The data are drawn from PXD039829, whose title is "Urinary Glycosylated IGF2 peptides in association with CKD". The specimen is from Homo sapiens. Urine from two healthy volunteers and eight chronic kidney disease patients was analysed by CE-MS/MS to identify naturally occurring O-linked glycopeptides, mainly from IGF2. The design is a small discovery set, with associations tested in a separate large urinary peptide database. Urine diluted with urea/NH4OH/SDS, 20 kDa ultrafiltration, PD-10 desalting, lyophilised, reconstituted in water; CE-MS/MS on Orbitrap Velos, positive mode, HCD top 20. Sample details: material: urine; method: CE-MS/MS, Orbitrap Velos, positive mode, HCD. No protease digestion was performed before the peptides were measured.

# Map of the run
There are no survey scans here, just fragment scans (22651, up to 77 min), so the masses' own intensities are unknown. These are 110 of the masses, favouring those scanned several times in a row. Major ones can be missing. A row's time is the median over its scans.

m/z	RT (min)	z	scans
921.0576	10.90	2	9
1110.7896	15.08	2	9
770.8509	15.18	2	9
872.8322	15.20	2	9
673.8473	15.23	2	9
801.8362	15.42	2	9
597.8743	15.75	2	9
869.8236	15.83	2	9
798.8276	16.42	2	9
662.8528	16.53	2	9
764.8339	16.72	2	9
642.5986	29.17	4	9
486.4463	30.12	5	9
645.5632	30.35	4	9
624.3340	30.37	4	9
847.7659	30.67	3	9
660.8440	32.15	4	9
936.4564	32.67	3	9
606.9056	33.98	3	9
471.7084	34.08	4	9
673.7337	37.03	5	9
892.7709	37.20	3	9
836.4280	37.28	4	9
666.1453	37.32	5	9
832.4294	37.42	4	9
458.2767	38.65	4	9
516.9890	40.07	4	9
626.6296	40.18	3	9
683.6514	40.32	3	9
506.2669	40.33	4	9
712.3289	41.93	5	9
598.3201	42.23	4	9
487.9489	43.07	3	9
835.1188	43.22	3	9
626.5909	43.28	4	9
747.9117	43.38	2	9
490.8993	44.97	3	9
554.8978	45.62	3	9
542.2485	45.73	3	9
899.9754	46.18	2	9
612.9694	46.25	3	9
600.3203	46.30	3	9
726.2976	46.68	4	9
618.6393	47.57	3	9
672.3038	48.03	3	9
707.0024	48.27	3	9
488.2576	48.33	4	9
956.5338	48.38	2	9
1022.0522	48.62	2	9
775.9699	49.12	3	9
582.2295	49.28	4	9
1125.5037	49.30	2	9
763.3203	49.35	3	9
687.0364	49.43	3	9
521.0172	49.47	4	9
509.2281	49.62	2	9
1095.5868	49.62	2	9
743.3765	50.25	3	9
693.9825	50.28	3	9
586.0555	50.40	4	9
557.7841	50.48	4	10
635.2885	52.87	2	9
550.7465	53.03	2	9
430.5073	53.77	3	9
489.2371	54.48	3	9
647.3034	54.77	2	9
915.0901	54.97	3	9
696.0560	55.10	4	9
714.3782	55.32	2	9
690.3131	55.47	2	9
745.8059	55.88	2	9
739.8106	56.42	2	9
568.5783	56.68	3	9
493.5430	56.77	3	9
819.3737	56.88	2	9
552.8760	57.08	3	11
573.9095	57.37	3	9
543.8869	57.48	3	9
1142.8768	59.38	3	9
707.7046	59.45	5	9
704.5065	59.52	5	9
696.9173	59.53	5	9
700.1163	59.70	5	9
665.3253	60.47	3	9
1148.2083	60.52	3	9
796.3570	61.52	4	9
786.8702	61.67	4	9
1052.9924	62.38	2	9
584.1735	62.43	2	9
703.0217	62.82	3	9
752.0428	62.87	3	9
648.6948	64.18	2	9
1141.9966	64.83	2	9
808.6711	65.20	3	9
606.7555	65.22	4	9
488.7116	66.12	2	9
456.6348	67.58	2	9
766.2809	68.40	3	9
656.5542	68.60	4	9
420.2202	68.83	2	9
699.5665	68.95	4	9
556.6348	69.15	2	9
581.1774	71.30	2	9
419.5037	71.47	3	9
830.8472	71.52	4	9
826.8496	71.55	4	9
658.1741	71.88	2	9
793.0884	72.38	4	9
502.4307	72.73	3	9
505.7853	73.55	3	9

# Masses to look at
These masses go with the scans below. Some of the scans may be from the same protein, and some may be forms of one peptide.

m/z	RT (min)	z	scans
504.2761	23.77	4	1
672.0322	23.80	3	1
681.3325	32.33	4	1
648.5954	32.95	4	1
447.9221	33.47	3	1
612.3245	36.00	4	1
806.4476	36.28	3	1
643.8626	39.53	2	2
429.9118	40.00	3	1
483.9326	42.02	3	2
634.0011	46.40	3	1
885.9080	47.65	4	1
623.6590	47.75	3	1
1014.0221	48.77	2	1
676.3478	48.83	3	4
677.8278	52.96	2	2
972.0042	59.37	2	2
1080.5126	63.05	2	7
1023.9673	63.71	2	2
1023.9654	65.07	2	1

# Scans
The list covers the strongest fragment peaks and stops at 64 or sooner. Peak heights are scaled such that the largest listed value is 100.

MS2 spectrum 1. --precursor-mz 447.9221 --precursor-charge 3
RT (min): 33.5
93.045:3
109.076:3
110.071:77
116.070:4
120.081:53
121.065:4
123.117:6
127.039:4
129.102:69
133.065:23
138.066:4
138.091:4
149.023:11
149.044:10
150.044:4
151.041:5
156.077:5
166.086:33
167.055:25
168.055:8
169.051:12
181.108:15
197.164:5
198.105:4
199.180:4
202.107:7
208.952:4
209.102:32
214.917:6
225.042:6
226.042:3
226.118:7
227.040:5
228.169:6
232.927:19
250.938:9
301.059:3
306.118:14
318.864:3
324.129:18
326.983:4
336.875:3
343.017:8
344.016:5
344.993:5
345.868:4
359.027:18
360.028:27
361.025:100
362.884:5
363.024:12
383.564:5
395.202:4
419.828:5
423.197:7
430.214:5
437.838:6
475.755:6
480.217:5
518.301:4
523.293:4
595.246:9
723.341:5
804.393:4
Best match: HADVGDKVKIIF
Chance of being right: 0.99
Source protein: Ceruloplasmin (CP, P00450)
Marked peaks:
m/z 110.071: imm. H
m/z 120.081: imm. F
m/z 166.086: y(1)
m/z 209.102: b(2)
m/z 324.129: b(3)
m/z 181.108: a(2)
m/z 306.118: b(3)-H2O
m/z 595.246: b(6)
m/z 423.197: b(4)
m/z 475.755: b(9)++
m/z 723.341: b(7)
m/z 480.217: b(5)
m/z 523.293: b(10)-H2O++
m/z 804.393: b(8)-H2O
m/z 395.202: a(4)

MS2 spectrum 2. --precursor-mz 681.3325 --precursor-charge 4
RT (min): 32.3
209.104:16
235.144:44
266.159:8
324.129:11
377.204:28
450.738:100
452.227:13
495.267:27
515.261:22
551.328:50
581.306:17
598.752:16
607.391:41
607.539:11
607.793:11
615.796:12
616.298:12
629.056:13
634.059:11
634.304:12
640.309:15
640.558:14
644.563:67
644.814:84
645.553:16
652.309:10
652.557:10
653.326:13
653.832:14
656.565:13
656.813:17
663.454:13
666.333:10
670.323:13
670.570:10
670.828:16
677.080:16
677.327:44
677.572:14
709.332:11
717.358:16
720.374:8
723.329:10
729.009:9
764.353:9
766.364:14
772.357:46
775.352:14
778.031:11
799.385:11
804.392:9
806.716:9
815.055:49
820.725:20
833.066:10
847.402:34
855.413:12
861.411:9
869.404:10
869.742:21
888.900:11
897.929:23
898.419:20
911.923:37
Best match: VYKGGRERTEEQMEEYRGRTTF
Chance of being right: 0.90
Source protein: Butyrophilin subfamily 2 member A1 (BTN2A1, Q7KYR7)
Marked peaks:
m/z 450.738: y(7)++
m/z 644.814: b(11)-NH3++
m/z 235.144: a(2)
m/z 677.327: precursor-NH3++++ isotope
m/z 911.923: b(15)++
m/z 847.402: b(14)++
m/z 515.261: y(8)++
m/z 820.725: y(20)+++
m/z 656.813: y(21)++++ isotope
m/z 581.306: y(5)
m/z 677.080: precursor-NH3++++
m/z 717.358: b(12)++
m/z 677.572: precursor-NH3++++ 2nd isotope
m/z 653.832: b(11)++ isotope
m/z 656.565: y(21)++++
m/z 653.326: b(11)++
m/z 615.796: y(20)++++
m/z 778.031: y(19)+++
m/z 888.900: y(14)++
m/z 709.332: y(11)++
m/z 720.374: y(6)-NH3

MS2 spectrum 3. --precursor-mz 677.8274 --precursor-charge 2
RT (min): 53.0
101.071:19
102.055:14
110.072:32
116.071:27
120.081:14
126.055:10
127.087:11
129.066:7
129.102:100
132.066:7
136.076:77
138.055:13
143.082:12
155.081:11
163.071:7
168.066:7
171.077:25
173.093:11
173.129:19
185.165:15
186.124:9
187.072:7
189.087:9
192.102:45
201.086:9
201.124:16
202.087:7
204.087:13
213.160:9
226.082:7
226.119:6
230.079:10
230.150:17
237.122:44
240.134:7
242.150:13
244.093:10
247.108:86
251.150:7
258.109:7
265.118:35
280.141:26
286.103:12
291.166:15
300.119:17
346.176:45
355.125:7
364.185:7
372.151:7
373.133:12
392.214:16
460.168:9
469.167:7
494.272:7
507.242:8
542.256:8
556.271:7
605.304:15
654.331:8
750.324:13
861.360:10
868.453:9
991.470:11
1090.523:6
Best match: YTVLQNEDTKSG
Chance of being right: 0.99
Source protein: Ceruloplasmin (CP, P00450)
Marked peaks:
m/z 247.108: b(2)-H2O
m/z 136.076: imm. Y
m/z 346.176: b(3)-H2O
m/z 237.122: a(2)
m/z 265.118: b(2)
m/z 101.071: imm. Q
m/z 392.214: y(4)
m/z 291.166: y(3)
m/z 102.055: imm. E
m/z 750.324: y(7)
m/z 991.470: y(9)
m/z 861.360: y(8)-NH3
m/z 460.168: internal-NEDT
m/z 507.242: y(5)
m/z 163.071: y(2)
m/z 372.151: internal-QNE
m/z 364.185: b(3)

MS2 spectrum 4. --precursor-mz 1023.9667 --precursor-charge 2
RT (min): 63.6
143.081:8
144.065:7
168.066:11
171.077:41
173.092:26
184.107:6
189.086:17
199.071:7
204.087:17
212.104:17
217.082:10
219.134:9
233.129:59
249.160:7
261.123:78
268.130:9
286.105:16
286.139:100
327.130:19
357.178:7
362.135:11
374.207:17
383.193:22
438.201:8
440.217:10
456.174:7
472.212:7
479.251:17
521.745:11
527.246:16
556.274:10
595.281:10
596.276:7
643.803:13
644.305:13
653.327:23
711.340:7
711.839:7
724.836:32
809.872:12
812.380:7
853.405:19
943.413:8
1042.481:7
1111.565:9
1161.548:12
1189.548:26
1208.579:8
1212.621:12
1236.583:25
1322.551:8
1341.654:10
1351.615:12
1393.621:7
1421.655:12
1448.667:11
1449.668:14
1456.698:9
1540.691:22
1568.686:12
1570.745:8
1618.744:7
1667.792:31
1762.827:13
Best match: DTYPNDETTERVFPYIS
Chance of being right: 0.99
Source protein: Vesicular integral-membrane protein VIP36 (LMAN2, Q12907)
Marked peaks:
m/z 1667.792: y(14)
m/z 1540.691: a(13)
m/z 189.086: a(2)
m/z 479.251: y(4)
m/z 1212.621: y(10)
m/z 1568.686: b(13)
m/z 362.135: b(3)-H2O
m/z 217.082: b(2)
m/z 219.134: y(2)
m/z 1456.698: y(12)
m/z 1322.551: b(11)
m/z 1570.745: y(13)
m/z 199.071: b(2)-H2O

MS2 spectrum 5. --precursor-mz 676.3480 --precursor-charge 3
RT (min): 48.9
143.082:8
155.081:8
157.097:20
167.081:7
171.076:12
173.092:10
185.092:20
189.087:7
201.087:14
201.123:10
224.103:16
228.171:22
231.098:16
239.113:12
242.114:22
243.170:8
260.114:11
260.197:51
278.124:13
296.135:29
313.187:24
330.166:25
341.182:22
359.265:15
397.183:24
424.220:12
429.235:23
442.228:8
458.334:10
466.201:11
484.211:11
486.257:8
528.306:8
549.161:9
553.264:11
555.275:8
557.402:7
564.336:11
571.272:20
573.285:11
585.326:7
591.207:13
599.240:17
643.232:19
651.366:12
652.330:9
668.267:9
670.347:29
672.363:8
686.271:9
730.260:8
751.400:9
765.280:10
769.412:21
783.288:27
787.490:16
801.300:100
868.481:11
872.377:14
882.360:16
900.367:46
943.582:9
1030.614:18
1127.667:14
Best match: ASHTSDSDVPSGVTEVVVKL
Chance of being right: 0.99
Source protein: Clusterin (CLU, P10909)
Marked peaks:
m/z 801.300: b(8)
m/z 260.197: y(2)
m/z 900.367: b(9)
m/z 670.347: precursor-H2O+++
m/z 296.135: b(3)
m/z 783.288: b(8)-H2O
m/z 330.166: internal-VTE
m/z 397.183: b(4)
m/z 429.235: internal-VTEV
m/z 341.182: internal-VPSG
m/z 242.114: internal-PSG
m/z 228.171: internal-VK
m/z 185.092: internal-PS
m/z 571.272: internal-PSGVTE
m/z 157.097: internal-GV
m/z 1030.614: y(10)
m/z 599.240: b(6)
m/z 231.098: internal-TE
m/z 882.360: b(9)-H2O
m/z 224.103: internal-PSG-H2O
m/z 787.490: y(7)
m/z 359.265: y(3)
m/z 872.377: a(9)
m/z 1127.667: y(11)
m/z 278.124: b(3)-H2O
m/z 239.113: internal-HT
m/z 171.076: internal-TS-H2O
m/z 484.211: b(5)
m/z 564.336: y(11)++
m/z 466.201: b(5)-H2O
m/z 458.334: y(4)
m/z 201.123: internal-VT
m/z 943.582: y(9)
m/z 668.267: b(7)-H2O
m/z 686.271: b(7)
m/z 442.228: internal-PSGVT
m/z 243.170: y(2)-NH3
m/z 557.402: y(5)
m/z 189.087: internal-TS
m/z 167.081: internal-PS-H2O

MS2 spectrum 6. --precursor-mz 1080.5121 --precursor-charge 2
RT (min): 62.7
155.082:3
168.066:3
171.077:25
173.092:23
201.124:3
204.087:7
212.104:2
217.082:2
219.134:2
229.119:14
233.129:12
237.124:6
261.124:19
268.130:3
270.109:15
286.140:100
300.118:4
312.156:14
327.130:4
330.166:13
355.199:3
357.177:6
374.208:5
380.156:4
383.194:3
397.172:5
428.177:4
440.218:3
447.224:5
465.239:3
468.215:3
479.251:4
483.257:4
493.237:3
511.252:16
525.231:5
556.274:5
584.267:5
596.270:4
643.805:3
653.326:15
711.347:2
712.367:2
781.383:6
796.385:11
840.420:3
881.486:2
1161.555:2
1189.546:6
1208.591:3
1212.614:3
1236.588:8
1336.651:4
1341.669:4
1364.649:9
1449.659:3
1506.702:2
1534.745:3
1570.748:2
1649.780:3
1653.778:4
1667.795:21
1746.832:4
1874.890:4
Relative to scan 4, this peptide measures about 113.09 Da heavier. Shared peaks include that scan's y(2), y(4), y(13) and y(14). Moved by the same mass: scan 4's b(2) to 330.166 (b(3) here).
Best match: LDTYPNDETTERVFPYIS
Chance of being right: 0.99
Source protein: Vesicular integral-membrane protein VIP36 (LMAN2, Q12907)
Marked peaks:
m/z 1667.795: y(14)
m/z 312.156: b(3)-H2O
m/z 229.119: b(2)
m/z 330.166: b(3)
m/z 1341.669: y(11)
m/z 479.251: y(4)
m/z 1649.780: y(14)-H2O
m/z 201.124: a(2)
m/z 1570.748: y(13)
m/z 219.134: y(2)
m/z 881.486: y(7)

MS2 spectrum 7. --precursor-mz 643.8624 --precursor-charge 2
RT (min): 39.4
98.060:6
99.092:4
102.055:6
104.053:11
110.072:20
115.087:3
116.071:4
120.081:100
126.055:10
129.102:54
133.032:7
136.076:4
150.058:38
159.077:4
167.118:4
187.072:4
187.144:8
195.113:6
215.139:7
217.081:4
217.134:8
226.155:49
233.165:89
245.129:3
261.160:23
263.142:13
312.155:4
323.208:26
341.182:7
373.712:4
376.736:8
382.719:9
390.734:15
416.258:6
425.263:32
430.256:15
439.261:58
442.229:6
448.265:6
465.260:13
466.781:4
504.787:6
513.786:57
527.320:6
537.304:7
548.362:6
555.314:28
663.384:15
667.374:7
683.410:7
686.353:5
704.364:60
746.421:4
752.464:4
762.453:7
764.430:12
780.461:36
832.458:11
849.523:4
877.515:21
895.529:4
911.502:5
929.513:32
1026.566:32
Best match: LFPPKPKDTLM
Chance of being right: 0.95
Source protein: Immunoglobulin gamma-1 heavy chain (P0DOX5) (or a close relative)
Marked peaks:
m/z 120.081: imm. F
m/z 233.165: a(2)
m/z 704.364: y(6)
m/z 513.786: y(9)++
m/z 226.155: internal-PK
m/z 150.058: y(1)
m/z 1026.566: y(9)
m/z 929.513: y(8)
m/z 555.314: internal-PKDTL
m/z 323.208: internal-PPK
m/z 261.160: b(2)
m/z 663.384: b(6)-NH3
m/z 465.260: y(8)++
m/z 263.142: y(2)
m/z 104.053: imm. M
m/z 832.458: y(7)
m/z 187.144: internal-TL-CO
m/z 217.134: internal-FP-CO
m/z 667.374: internal-PKPKDT
m/z 215.139: internal-TL
m/z 341.182: internal-PKD
m/z 195.113: internal-PP
m/z 442.229: internal-PKDT
m/z 686.353: y(6)-H2O
m/z 911.502: y(8)-H2O
m/z 167.118: internal-PP-CO
m/z 217.081: internal-DT
m/z 245.129: internal-FP

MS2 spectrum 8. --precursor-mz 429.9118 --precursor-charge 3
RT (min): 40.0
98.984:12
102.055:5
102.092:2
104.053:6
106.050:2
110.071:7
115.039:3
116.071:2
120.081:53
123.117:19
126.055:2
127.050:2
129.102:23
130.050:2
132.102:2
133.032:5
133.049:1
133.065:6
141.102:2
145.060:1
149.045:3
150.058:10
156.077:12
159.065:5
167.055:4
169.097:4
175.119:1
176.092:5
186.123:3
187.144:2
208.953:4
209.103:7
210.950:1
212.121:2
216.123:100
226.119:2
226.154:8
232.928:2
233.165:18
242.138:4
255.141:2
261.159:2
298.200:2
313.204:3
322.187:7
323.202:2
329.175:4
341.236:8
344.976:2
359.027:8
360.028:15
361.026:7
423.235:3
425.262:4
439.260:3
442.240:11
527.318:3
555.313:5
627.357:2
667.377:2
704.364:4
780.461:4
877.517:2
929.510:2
Best match: unknown

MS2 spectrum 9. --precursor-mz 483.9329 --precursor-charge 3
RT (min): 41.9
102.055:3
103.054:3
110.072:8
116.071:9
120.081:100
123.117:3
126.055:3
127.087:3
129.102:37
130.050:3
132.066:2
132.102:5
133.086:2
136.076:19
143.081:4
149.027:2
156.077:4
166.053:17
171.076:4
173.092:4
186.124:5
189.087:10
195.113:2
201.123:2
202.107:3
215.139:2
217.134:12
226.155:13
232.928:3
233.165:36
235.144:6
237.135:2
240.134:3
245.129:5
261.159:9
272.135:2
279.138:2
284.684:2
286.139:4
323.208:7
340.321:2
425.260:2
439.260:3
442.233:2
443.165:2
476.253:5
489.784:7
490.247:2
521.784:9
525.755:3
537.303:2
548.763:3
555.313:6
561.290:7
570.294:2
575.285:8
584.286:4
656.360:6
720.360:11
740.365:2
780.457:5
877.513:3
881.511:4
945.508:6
Best match: FLFPPKPKDTLM(ox)
Chance of being right: 0.98
Source protein: Immunoglobulin gamma-1 heavy chain (P0DOX5) (or a close relative)
Marked peaks:
m/z 120.081: imm. F
m/z 233.165: a(2)
m/z 166.053: y(1)
m/z 226.155: internal-PK
m/z 217.134: internal-FP-CO
m/z 720.360: y(6)
m/z 521.784: y(9)++
m/z 261.159: b(2)
m/z 323.208: internal-PPK
m/z 489.784: y(9)-CH4SO++
m/z 945.508: y(8)
m/z 555.313: internal-PKDTL
m/z 656.360: y(6)-CH4SO
m/z 245.129: internal-FP
m/z 881.511: y(8)-CH4SO
m/z 102.055: y(1)-CH4SO
m/z 215.139: y(2)-CH4SO
m/z 279.138: y(2)
m/z 195.113: internal-PP
m/z 442.233: internal-PKDT

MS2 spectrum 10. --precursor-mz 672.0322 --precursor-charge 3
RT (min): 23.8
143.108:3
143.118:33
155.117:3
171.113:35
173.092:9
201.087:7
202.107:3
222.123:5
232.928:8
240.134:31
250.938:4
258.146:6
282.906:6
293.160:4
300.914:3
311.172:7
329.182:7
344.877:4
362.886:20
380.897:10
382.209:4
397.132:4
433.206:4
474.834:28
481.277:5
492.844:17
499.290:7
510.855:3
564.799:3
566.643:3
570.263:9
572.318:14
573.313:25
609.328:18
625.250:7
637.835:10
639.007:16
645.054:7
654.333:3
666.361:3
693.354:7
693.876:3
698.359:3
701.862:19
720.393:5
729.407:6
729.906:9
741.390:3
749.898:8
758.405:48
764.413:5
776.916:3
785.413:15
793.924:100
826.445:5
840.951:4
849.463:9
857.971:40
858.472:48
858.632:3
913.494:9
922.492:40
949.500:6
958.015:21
Best match: VAEKALQEYRKKHREE
Chance of being right: 0.99
Source protein: Clusterin (CLU, P10909)
Marked peaks:
m/z 793.924: y(12)++
m/z 858.472: y(13)++ isotope
m/z 758.405: y(11)++
m/z 922.492: y(14)++
m/z 857.971: y(13)++
m/z 171.113: b(2)
m/z 143.118: a(2)
m/z 240.134: internal-EK-H2O
m/z 573.313: y(8)++
m/z 958.015: y(15)++
m/z 701.862: y(10)++
m/z 639.007: y(15)+++
m/z 785.413: y(12)-NH3++
m/z 572.318: y(13)+++
m/z 637.835: y(9)++
m/z 173.092: internal-AE-CO
m/z 849.463: y(13)-NH3++
m/z 570.263: y(4)
m/z 913.494: y(14)-H2O++
m/z 749.898: y(11)-NH3++
m/z 499.290: b(5)
m/z 311.172: internal-AEK-H2O
m/z 201.087: internal-AE
m/z 329.182: internal-AEK
m/z 693.354: y(10)-NH3++
m/z 258.146: internal-EK
m/z 949.500: y(15)-NH3++
m/z 481.277: b(5)-H2O
m/z 433.206: y(3)
m/z 666.361: precursor-NH3+++
m/z 698.359: y(5)
m/z 564.799: y(8)-NH3++

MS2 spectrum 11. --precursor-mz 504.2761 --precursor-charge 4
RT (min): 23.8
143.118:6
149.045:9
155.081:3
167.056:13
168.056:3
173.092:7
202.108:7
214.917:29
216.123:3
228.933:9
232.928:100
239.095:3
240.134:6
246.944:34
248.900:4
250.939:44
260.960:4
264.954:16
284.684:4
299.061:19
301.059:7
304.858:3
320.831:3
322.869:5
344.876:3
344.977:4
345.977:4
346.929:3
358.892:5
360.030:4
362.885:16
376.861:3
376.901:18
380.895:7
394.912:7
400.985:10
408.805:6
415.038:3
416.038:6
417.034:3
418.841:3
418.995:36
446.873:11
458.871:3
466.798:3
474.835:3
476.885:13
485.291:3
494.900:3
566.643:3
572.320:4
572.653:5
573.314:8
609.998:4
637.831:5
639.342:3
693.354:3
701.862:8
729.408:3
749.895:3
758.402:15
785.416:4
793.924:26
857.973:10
The same neutral mass as scan 10, at another charge and at about the same time. Shared peaks include scan 10's y(8)++, y(9)++, y(10)++, y(11)++, y(12)++, y(13)++ and y(13)+++.
Best match: VAEKALQEYRKKHREE
Chance of being right: 0.90
Source protein: Clusterin (CLU, P10909)
Marked peaks:
m/z 793.924: y(12)++
m/z 758.402: y(11)++
m/z 857.973: y(13)++
m/z 701.862: y(10)++
m/z 573.314: y(8)++
m/z 143.118: a(2)
m/z 637.831: y(9)++
m/z 572.653: y(13)+++ isotope
m/z 785.416: y(12)-NH3++
m/z 572.320: y(13)+++
m/z 693.354: y(10)-NH3++
m/z 749.895: y(11)-NH3++

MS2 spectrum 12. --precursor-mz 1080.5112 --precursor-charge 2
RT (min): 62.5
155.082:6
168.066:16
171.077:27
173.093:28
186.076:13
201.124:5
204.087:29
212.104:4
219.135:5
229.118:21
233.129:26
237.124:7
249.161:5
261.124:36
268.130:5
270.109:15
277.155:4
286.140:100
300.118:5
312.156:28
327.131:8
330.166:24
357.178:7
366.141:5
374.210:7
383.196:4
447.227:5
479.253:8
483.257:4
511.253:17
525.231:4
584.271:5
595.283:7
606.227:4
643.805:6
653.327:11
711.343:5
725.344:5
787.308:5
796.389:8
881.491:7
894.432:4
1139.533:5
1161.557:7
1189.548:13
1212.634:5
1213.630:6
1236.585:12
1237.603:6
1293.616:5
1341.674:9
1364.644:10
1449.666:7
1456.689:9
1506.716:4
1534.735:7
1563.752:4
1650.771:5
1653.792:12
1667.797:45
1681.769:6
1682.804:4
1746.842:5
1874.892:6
Same precursor as scan 6 and at about the same time. The peaks in common include that scan's b(2), b(3), y(2), y(4), y(7), y(11) and y(14).
Best match: LDTYPNDETTERVFPYIS
Chance of being right: 0.99
Source protein: Vesicular integral-membrane protein VIP36 (LMAN2, Q12907)
Marked peaks:
m/z 1667.797: y(14)
m/z 312.156: b(3)-H2O
m/z 330.166: b(3)
m/z 229.118: b(2)
m/z 1341.674: y(11)
m/z 1456.689: y(12)
m/z 327.131: internal-PND
m/z 479.253: y(4)
m/z 374.210: internal-PYI
m/z 881.491: y(7)
m/z 1681.769: b(14)
m/z 1213.630: y(10) isotope
m/z 219.135: y(2)
m/z 1650.771: y(14)-NH3
m/z 201.124: a(2)
m/z 1212.634: y(10)

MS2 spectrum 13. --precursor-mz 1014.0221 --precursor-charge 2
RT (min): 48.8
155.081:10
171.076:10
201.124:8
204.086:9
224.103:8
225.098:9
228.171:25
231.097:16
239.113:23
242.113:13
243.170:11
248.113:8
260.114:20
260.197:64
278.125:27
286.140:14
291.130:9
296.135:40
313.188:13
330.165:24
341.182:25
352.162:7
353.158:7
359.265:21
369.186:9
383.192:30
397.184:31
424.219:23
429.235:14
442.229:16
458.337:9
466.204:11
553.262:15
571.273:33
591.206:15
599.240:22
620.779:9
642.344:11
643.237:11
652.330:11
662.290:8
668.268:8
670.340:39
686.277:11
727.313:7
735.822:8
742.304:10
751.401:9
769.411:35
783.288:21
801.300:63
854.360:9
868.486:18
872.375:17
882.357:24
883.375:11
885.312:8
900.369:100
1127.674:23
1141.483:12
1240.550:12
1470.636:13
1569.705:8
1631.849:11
The same neutral mass as scan 5, in a different charge state and at about the same time. Shared peaks include that scan's b(6), b(7), b(8), b(9), y(2), y(3), y(4) and y(11).
Best match: ASHTSDSDVPSGVTEVVVKL
Chance of being right: 0.99
Source protein: Clusterin (CLU, P10909)
Marked peaks:
m/z 900.369: b(9)
m/z 260.197: y(2)
m/z 801.300: b(8)
m/z 296.135: b(3)
m/z 571.273: internal-PSGVTE
m/z 397.184: b(4)
m/z 278.125: b(3)-H2O
m/z 341.182: internal-VPSG
m/z 228.171: internal-VK
m/z 882.357: b(9)-H2O
m/z 330.165: internal-VTE
m/z 1127.674: y(11)
m/z 239.113: internal-HT
m/z 599.240: b(6)
m/z 783.288: b(8)-H2O
m/z 359.265: y(3)
m/z 872.375: a(9)
m/z 231.097: internal-TE
m/z 442.229: internal-PSGVT
m/z 429.235: internal-VTEV
m/z 242.113: internal-PSG
m/z 1470.636: b(15)
m/z 1141.483: b(12)
m/z 1240.550: b(13)
m/z 243.170: y(2)-NH3
m/z 466.204: b(5)-H2O
m/z 686.277: b(7)
m/z 225.098: internal-SH
m/z 369.186: a(4)
m/z 458.337: y(4)
m/z 620.779: b(13)++
m/z 224.103: internal-PSG-H2O
m/z 201.124: internal-VT
m/z 662.290: b(14)-H2O++
m/z 735.822: b(15)++
m/z 1569.705: b(16)
m/z 668.268: b(7)-H2O

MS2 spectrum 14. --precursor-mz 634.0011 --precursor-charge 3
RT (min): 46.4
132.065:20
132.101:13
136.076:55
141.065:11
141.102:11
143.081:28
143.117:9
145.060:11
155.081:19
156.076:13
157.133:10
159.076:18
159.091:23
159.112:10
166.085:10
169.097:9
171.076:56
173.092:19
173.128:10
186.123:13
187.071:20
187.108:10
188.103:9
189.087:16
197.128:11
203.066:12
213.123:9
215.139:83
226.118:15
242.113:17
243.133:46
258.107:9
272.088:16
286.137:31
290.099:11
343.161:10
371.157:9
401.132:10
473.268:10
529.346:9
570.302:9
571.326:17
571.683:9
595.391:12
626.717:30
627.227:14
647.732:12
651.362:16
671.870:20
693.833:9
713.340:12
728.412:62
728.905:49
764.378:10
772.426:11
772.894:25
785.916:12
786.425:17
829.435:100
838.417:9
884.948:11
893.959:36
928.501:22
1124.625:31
Best match: IESDSVQPVPRFRQEL
Chance of being right: 0.90
Source protein: Beta-Ala-His dipeptidase (CNDP1, Q96KN2)
Marked peaks:
m/z 829.435: y(14)++
m/z 215.139: a(2)
m/z 728.412: y(12)++
m/z 243.133: b(2)
m/z 893.959: y(15)++
m/z 1124.625: y(9)-NH3
m/z 928.501: y(7)-NH3
m/z 571.326: y(9)++
m/z 272.088: internal-SDS-H2O
m/z 132.101: y(1)
m/z 785.916: y(13)++
m/z 884.948: b(15)++
m/z 290.099: internal-SDS
m/z 473.268: y(7)++

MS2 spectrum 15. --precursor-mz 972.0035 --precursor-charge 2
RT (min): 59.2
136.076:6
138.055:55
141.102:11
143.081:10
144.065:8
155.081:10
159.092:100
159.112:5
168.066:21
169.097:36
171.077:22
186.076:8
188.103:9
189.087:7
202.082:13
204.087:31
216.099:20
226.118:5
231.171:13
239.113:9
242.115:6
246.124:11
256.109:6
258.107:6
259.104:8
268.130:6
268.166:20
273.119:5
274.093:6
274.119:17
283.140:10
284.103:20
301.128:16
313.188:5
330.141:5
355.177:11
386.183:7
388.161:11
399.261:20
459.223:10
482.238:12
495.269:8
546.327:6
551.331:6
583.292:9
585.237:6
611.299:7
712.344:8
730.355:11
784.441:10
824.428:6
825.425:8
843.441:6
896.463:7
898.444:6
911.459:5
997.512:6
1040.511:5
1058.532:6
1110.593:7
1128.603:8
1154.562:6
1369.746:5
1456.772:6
Best match: VSWNSGALTSGVHTFPAVL
Chance of being right: 0.90
Source protein: Immunoglobulin gamma-1 heavy chain (P0DOX5) (or a close relative)
Marked peaks:
m/z 159.092: imm. W
m/z 169.097: b(2)-H2O
m/z 268.166: internal-PAV
m/z 216.099: internal-SGA
m/z 399.261: y(4)
m/z 231.171: y(2)
m/z 388.161: internal-SWN
m/z 355.177: b(3)-H2O
m/z 784.441: y(7)
m/z 259.104: internal-NSG
m/z 1128.603: y(11)
m/z 386.183: internal-HTF
m/z 1110.593: y(11)-H2O
m/z 546.327: y(5)
m/z 898.444: b(9)-H2O
m/z 1456.772: y(15)
m/z 330.141: internal-NSGA
m/z 159.112: a(2)
m/z 1369.746: y(14)

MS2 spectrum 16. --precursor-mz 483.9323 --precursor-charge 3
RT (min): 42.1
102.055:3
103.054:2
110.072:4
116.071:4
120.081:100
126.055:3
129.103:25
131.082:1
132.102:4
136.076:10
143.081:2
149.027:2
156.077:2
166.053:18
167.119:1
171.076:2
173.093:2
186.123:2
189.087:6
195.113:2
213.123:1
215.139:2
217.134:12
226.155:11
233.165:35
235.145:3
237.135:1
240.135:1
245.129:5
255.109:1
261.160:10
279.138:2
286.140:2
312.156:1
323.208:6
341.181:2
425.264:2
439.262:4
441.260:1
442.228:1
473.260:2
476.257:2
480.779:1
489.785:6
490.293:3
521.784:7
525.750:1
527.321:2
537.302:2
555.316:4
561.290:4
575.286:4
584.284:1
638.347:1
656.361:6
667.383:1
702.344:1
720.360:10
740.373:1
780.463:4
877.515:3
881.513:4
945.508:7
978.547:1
The same precursor as scan 9 and at about the same time. Recurring here: that scan's b(2), y(1), y(2), y(6), y(8) and y(9)++.
Best match: FLFPPKPKDTLM(ox)
Chance of being right: 0.99
Source protein: Immunoglobulin gamma-1 heavy chain (P0DOX5) (or a close relative)
Marked peaks:
m/z 120.081: imm. F
m/z 233.165: a(2)
m/z 166.053: y(1)
m/z 217.134: internal-FP-CO
m/z 226.155: internal-PK
m/z 720.360: y(6)
m/z 261.160: b(2)
m/z 521.784: y(9)++
m/z 945.508: y(8)
m/z 323.208: internal-PPK
m/z 656.361: y(6)-CH4SO
m/z 489.785: y(9)-CH4SO++
m/z 245.129: internal-FP
m/z 555.316: internal-PKDTL
m/z 881.513: y(8)-CH4SO
m/z 102.055: y(1)-CH4SO
m/z 341.181: internal-PKD
m/z 473.260: y(8)++
m/z 279.138: y(2)
m/z 195.113: internal-PP
m/z 215.139: y(2)-CH4SO
m/z 441.260: y(8)-CH4SO++
m/z 442.228: internal-PKDT
m/z 667.383: internal-PKPKDT
m/z 312.156: y(5)++
m/z 702.344: y(6)-H2O
m/z 167.119: internal-PP-CO

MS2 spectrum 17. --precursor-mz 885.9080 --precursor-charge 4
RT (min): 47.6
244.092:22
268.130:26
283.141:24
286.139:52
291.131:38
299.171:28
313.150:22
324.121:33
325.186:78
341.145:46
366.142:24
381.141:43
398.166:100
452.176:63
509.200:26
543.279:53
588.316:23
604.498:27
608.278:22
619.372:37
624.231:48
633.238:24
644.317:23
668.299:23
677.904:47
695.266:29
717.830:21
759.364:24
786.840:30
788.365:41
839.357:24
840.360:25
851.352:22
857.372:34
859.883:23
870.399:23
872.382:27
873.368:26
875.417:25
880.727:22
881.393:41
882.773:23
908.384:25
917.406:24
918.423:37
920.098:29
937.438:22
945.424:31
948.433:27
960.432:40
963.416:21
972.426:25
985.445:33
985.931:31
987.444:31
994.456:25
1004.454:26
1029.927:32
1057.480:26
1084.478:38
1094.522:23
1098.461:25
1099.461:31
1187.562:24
Best match: not identified

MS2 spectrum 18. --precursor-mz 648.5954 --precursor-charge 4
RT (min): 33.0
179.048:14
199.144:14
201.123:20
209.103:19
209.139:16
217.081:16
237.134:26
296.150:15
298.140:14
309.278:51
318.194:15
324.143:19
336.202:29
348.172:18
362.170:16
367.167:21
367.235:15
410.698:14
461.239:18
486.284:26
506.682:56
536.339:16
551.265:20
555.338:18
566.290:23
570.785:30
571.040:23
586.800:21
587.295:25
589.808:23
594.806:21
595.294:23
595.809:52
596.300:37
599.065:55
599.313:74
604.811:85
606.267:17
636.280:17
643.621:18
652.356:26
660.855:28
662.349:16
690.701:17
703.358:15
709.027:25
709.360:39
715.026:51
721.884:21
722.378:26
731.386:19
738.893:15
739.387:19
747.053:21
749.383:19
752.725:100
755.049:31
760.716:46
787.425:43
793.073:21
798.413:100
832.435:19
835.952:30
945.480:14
Best match: VVHWDRQPPGVPHDRADRLLDL
Chance of being right: 0.90
Source protein: Matrix remodeling-associated protein 8 (MXRA8, Q9BRK3)
Marked peaks:
m/z 798.413: y(20)+++
m/z 752.725: y(19)+++
m/z 599.313: y(20)++++ isotope
m/z 599.065: y(20)++++
m/z 787.425: y(14)++
m/z 835.952: y(15)++
m/z 336.202: b(3)
m/z 660.855: y(11)++
m/z 652.356: y(17)+++
m/z 486.284: y(8)++
m/z 586.800: b(10)++
m/z 461.239: b(7)++
m/z 690.701: y(18)+++
m/z 318.194: b(3)-H2O
m/z 738.893: y(13)++
m/z 199.144: b(2)

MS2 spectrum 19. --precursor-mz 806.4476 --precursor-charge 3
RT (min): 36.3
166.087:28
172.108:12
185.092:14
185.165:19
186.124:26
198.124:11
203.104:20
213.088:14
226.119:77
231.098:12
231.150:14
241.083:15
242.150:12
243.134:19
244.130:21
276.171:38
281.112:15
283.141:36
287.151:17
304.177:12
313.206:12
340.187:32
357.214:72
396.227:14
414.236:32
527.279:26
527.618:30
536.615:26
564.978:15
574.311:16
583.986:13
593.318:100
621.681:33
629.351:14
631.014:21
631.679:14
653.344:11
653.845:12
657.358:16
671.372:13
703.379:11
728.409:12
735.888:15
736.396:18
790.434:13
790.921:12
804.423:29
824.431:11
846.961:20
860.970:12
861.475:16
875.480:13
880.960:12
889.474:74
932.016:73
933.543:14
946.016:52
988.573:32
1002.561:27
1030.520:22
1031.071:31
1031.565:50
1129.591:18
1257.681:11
Best match: FRVPVERKAEEEHLGILGPQL
Chance of being right: 0.99
Source protein: Ceruloplasmin (CP, P00450)
Marked peaks:
m/z 889.474: b(15)++
m/z 357.214: y(3)
m/z 946.016: b(16)++
m/z 1031.565: b(18)++ isotope
m/z 283.141: internal-GPQ
m/z 340.187: y(3)-NH3
m/z 414.236: y(4)
m/z 1031.071: b(18)++
m/z 804.423: b(13)++
m/z 1002.561: b(17)++
m/z 243.134: y(2)-NH3
m/z 736.396: b(12)++ isotope
m/z 287.151: b(2)-NH3
m/z 861.475: b(14)++ isotope
m/z 735.888: b(12)++
m/z 396.227: y(4)-H2O
m/z 671.372: b(11)++
m/z 728.409: b(6)
m/z 304.177: b(2)
m/z 242.150: y(2)-H2O
m/z 860.970: b(14)++
m/z 880.960: b(15)-NH3++
m/z 703.379: y(13)++

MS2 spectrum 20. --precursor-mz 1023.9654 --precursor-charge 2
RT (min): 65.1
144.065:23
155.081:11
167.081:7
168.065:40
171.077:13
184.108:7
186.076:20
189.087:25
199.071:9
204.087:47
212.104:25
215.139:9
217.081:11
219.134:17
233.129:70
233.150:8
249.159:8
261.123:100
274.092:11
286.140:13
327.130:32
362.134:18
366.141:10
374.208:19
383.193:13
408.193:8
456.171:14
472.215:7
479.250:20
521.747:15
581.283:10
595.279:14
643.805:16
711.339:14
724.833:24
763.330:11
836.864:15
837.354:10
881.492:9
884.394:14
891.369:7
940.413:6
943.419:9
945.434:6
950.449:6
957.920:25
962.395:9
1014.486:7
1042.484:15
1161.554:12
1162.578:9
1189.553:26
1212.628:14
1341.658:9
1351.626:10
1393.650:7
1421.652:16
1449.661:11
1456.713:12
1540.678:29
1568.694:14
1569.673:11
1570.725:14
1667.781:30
Same precursor as scan 4. The peaks in common include scan 4's b(2), b(13), y(2), y(4), y(10), y(12), y(13) and y(14).
Best match: DTYPNDETTERVFPYIS
Chance of being right: 0.99
Source protein: Vesicular integral-membrane protein VIP36 (LMAN2, Q12907)
Marked peaks:
m/z 1667.781: y(14)
m/z 189.087: a(2)
m/z 479.250: y(4)
m/z 362.134: b(3)-H2O
m/z 219.134: y(2)
m/z 1570.725: y(13)
m/z 1568.694: b(13)
m/z 1212.628: y(10)
m/z 1456.713: y(12)
m/z 217.081: b(2)
m/z 881.492: y(7)
m/z 199.071: b(2)-H2O
m/z 1341.658: y(11)

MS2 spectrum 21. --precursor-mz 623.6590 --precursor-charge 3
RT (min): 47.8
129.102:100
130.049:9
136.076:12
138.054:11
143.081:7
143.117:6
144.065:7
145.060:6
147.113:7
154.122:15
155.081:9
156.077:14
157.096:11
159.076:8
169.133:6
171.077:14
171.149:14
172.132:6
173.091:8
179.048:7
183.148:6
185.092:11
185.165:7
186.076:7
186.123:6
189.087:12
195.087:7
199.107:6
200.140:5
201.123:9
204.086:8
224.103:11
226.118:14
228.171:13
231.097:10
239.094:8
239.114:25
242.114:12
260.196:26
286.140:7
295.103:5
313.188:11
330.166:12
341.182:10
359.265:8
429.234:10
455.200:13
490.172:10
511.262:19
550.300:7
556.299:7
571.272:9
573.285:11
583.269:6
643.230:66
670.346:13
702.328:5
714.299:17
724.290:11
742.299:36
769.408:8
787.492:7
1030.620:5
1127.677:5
Compared with scan 5, the neutral mass is about 158.07 Da lighter. Recurring here: that scan's y(2), y(3), y(7), y(10) and y(11). Moved by the same mass: scan 5's b(4) to 239.114 (b(2) here), b(8) to 643.230 (b(6) here), b(9) to 742.299 (b(7) here).
Best match: HTSDSDVPSGVTEVVVKL
Chance of being right: 0.90
Source protein: Clusterin (CLU, P10909)
Marked peaks:
m/z 643.230: b(6)
m/z 742.299: b(7)
m/z 260.196: y(2)
m/z 239.114: b(2)
m/z 242.114: internal-PSG
m/z 330.166: internal-VTE
m/z 224.103: internal-PSG-H2O
m/z 724.290: b(7)-H2O
m/z 341.182: internal-VPSG
m/z 429.234: internal-VTEV
m/z 571.272: internal-PSGVTE
m/z 359.265: y(3)
m/z 787.492: y(7)
m/z 1030.620: y(10)
m/z 1127.677: y(11)

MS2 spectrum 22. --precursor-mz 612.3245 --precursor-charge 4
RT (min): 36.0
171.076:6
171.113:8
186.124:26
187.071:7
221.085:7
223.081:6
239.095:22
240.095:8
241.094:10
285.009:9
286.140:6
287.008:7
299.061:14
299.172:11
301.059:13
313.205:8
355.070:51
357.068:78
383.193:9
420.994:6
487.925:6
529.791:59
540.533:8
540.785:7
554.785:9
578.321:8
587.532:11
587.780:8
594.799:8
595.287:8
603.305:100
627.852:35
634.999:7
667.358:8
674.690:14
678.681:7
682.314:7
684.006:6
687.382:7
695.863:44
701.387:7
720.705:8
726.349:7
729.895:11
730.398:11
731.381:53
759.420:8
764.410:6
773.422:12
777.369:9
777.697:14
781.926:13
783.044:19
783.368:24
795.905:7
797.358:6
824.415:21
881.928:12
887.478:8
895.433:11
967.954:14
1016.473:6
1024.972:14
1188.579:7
Best match: YTRDRLVPGPVFGSKDNFHGLA
Chance of being right: 0.90
Source protein: Vesicular integral-membrane protein VIP36 (LMAN2, Q12907)
Marked peaks:
m/z 529.791: b(9)++
m/z 627.852: b(11)++
m/z 773.422: b(14)++
m/z 730.398: b(13)++ isotope
m/z 729.895: b(13)++
m/z 887.478: b(7)-NH3
m/z 578.321: b(10)++
m/z 587.780: y(11)-H2O++
m/z 634.999: b(17)+++
m/z 701.387: b(12)++
m/z 764.410: b(14)-H2O++

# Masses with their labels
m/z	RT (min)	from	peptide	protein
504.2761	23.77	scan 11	VAEKALQEYRKKHREE	CLU
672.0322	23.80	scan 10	VAEKALQEYRKKHREE	CLU
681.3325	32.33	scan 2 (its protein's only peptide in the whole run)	VYKGGRERTEEQMEEYRGRTTF	BTN2A1 (rests on one peptide)
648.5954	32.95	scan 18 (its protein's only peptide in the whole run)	VVHWDRQPPGVPHDRADRLLDL	MXRA8 (rests on one peptide)
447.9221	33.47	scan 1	HADVGDKVKIIF	CP
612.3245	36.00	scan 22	YTRDRLVPGPVFGSKDNFHGLA	LMAN2
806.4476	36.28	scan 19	FRVPVERKAEEEHLGILGPQL	CP
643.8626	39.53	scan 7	LFPPKPKDTLM	Immunoglobulin gamma-1 heavy chain (P0DOX5) (or a close relative)
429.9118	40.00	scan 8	no label	-
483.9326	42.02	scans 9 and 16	FLFPPKPKDTLM(ox)	Immunoglobulin gamma-1 heavy chain (P0DOX5) (or a close relative)
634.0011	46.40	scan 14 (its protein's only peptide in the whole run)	IESDSVQPVPRFRQEL	CNDP1 (rests on one peptide)
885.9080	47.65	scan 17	no label	-
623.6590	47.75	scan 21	HTSDSDVPSGVTEVVVKL	CLU
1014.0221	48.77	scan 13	ASHTSDSDVPSGVTEVVVKL	CLU
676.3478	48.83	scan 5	ASHTSDSDVPSGVTEVVVKL	CLU
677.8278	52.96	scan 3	YTVLQNEDTKSG	CP
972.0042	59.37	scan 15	VSWNSGALTSGVHTFPAVL	Immunoglobulin gamma-1 heavy chain (P0DOX5) (or a close relative)
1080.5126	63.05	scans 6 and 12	LDTYPNDETTERVFPYIS	LMAN2
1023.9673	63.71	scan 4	DTYPNDETTERVFPYIS	LMAN2
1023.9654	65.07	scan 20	DTYPNDETTERVFPYIS	LMAN2

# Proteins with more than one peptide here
- Scans 1, 3 and 19: 3 peptides of Ceruloplasmin (CP, P00450). These scans cover residues 792-824 and 1054-1065 of its 1065 residues.
- Scans 4, 6, 12, 20 and 22: 3 peptides of Vesicular integral-membrane protein VIP36 (LMAN2, Q12907). These scans cover residues 137-158 and 161-178 of its 356 residues.
- Scans 5, 10, 11, 13 and 21: 3 peptides of Clusterin (CLU, P10909). These scans cover residues 390-409 and 434-449 of its 449 residues.
- Scans 7, 9, 15 and 16: 3 peptides of Immunoglobulin gamma-1 heavy chain (P0DOX5). These scans cover residues 158-176 and 243-254 of its 449 residues. Each could also come from a close relative.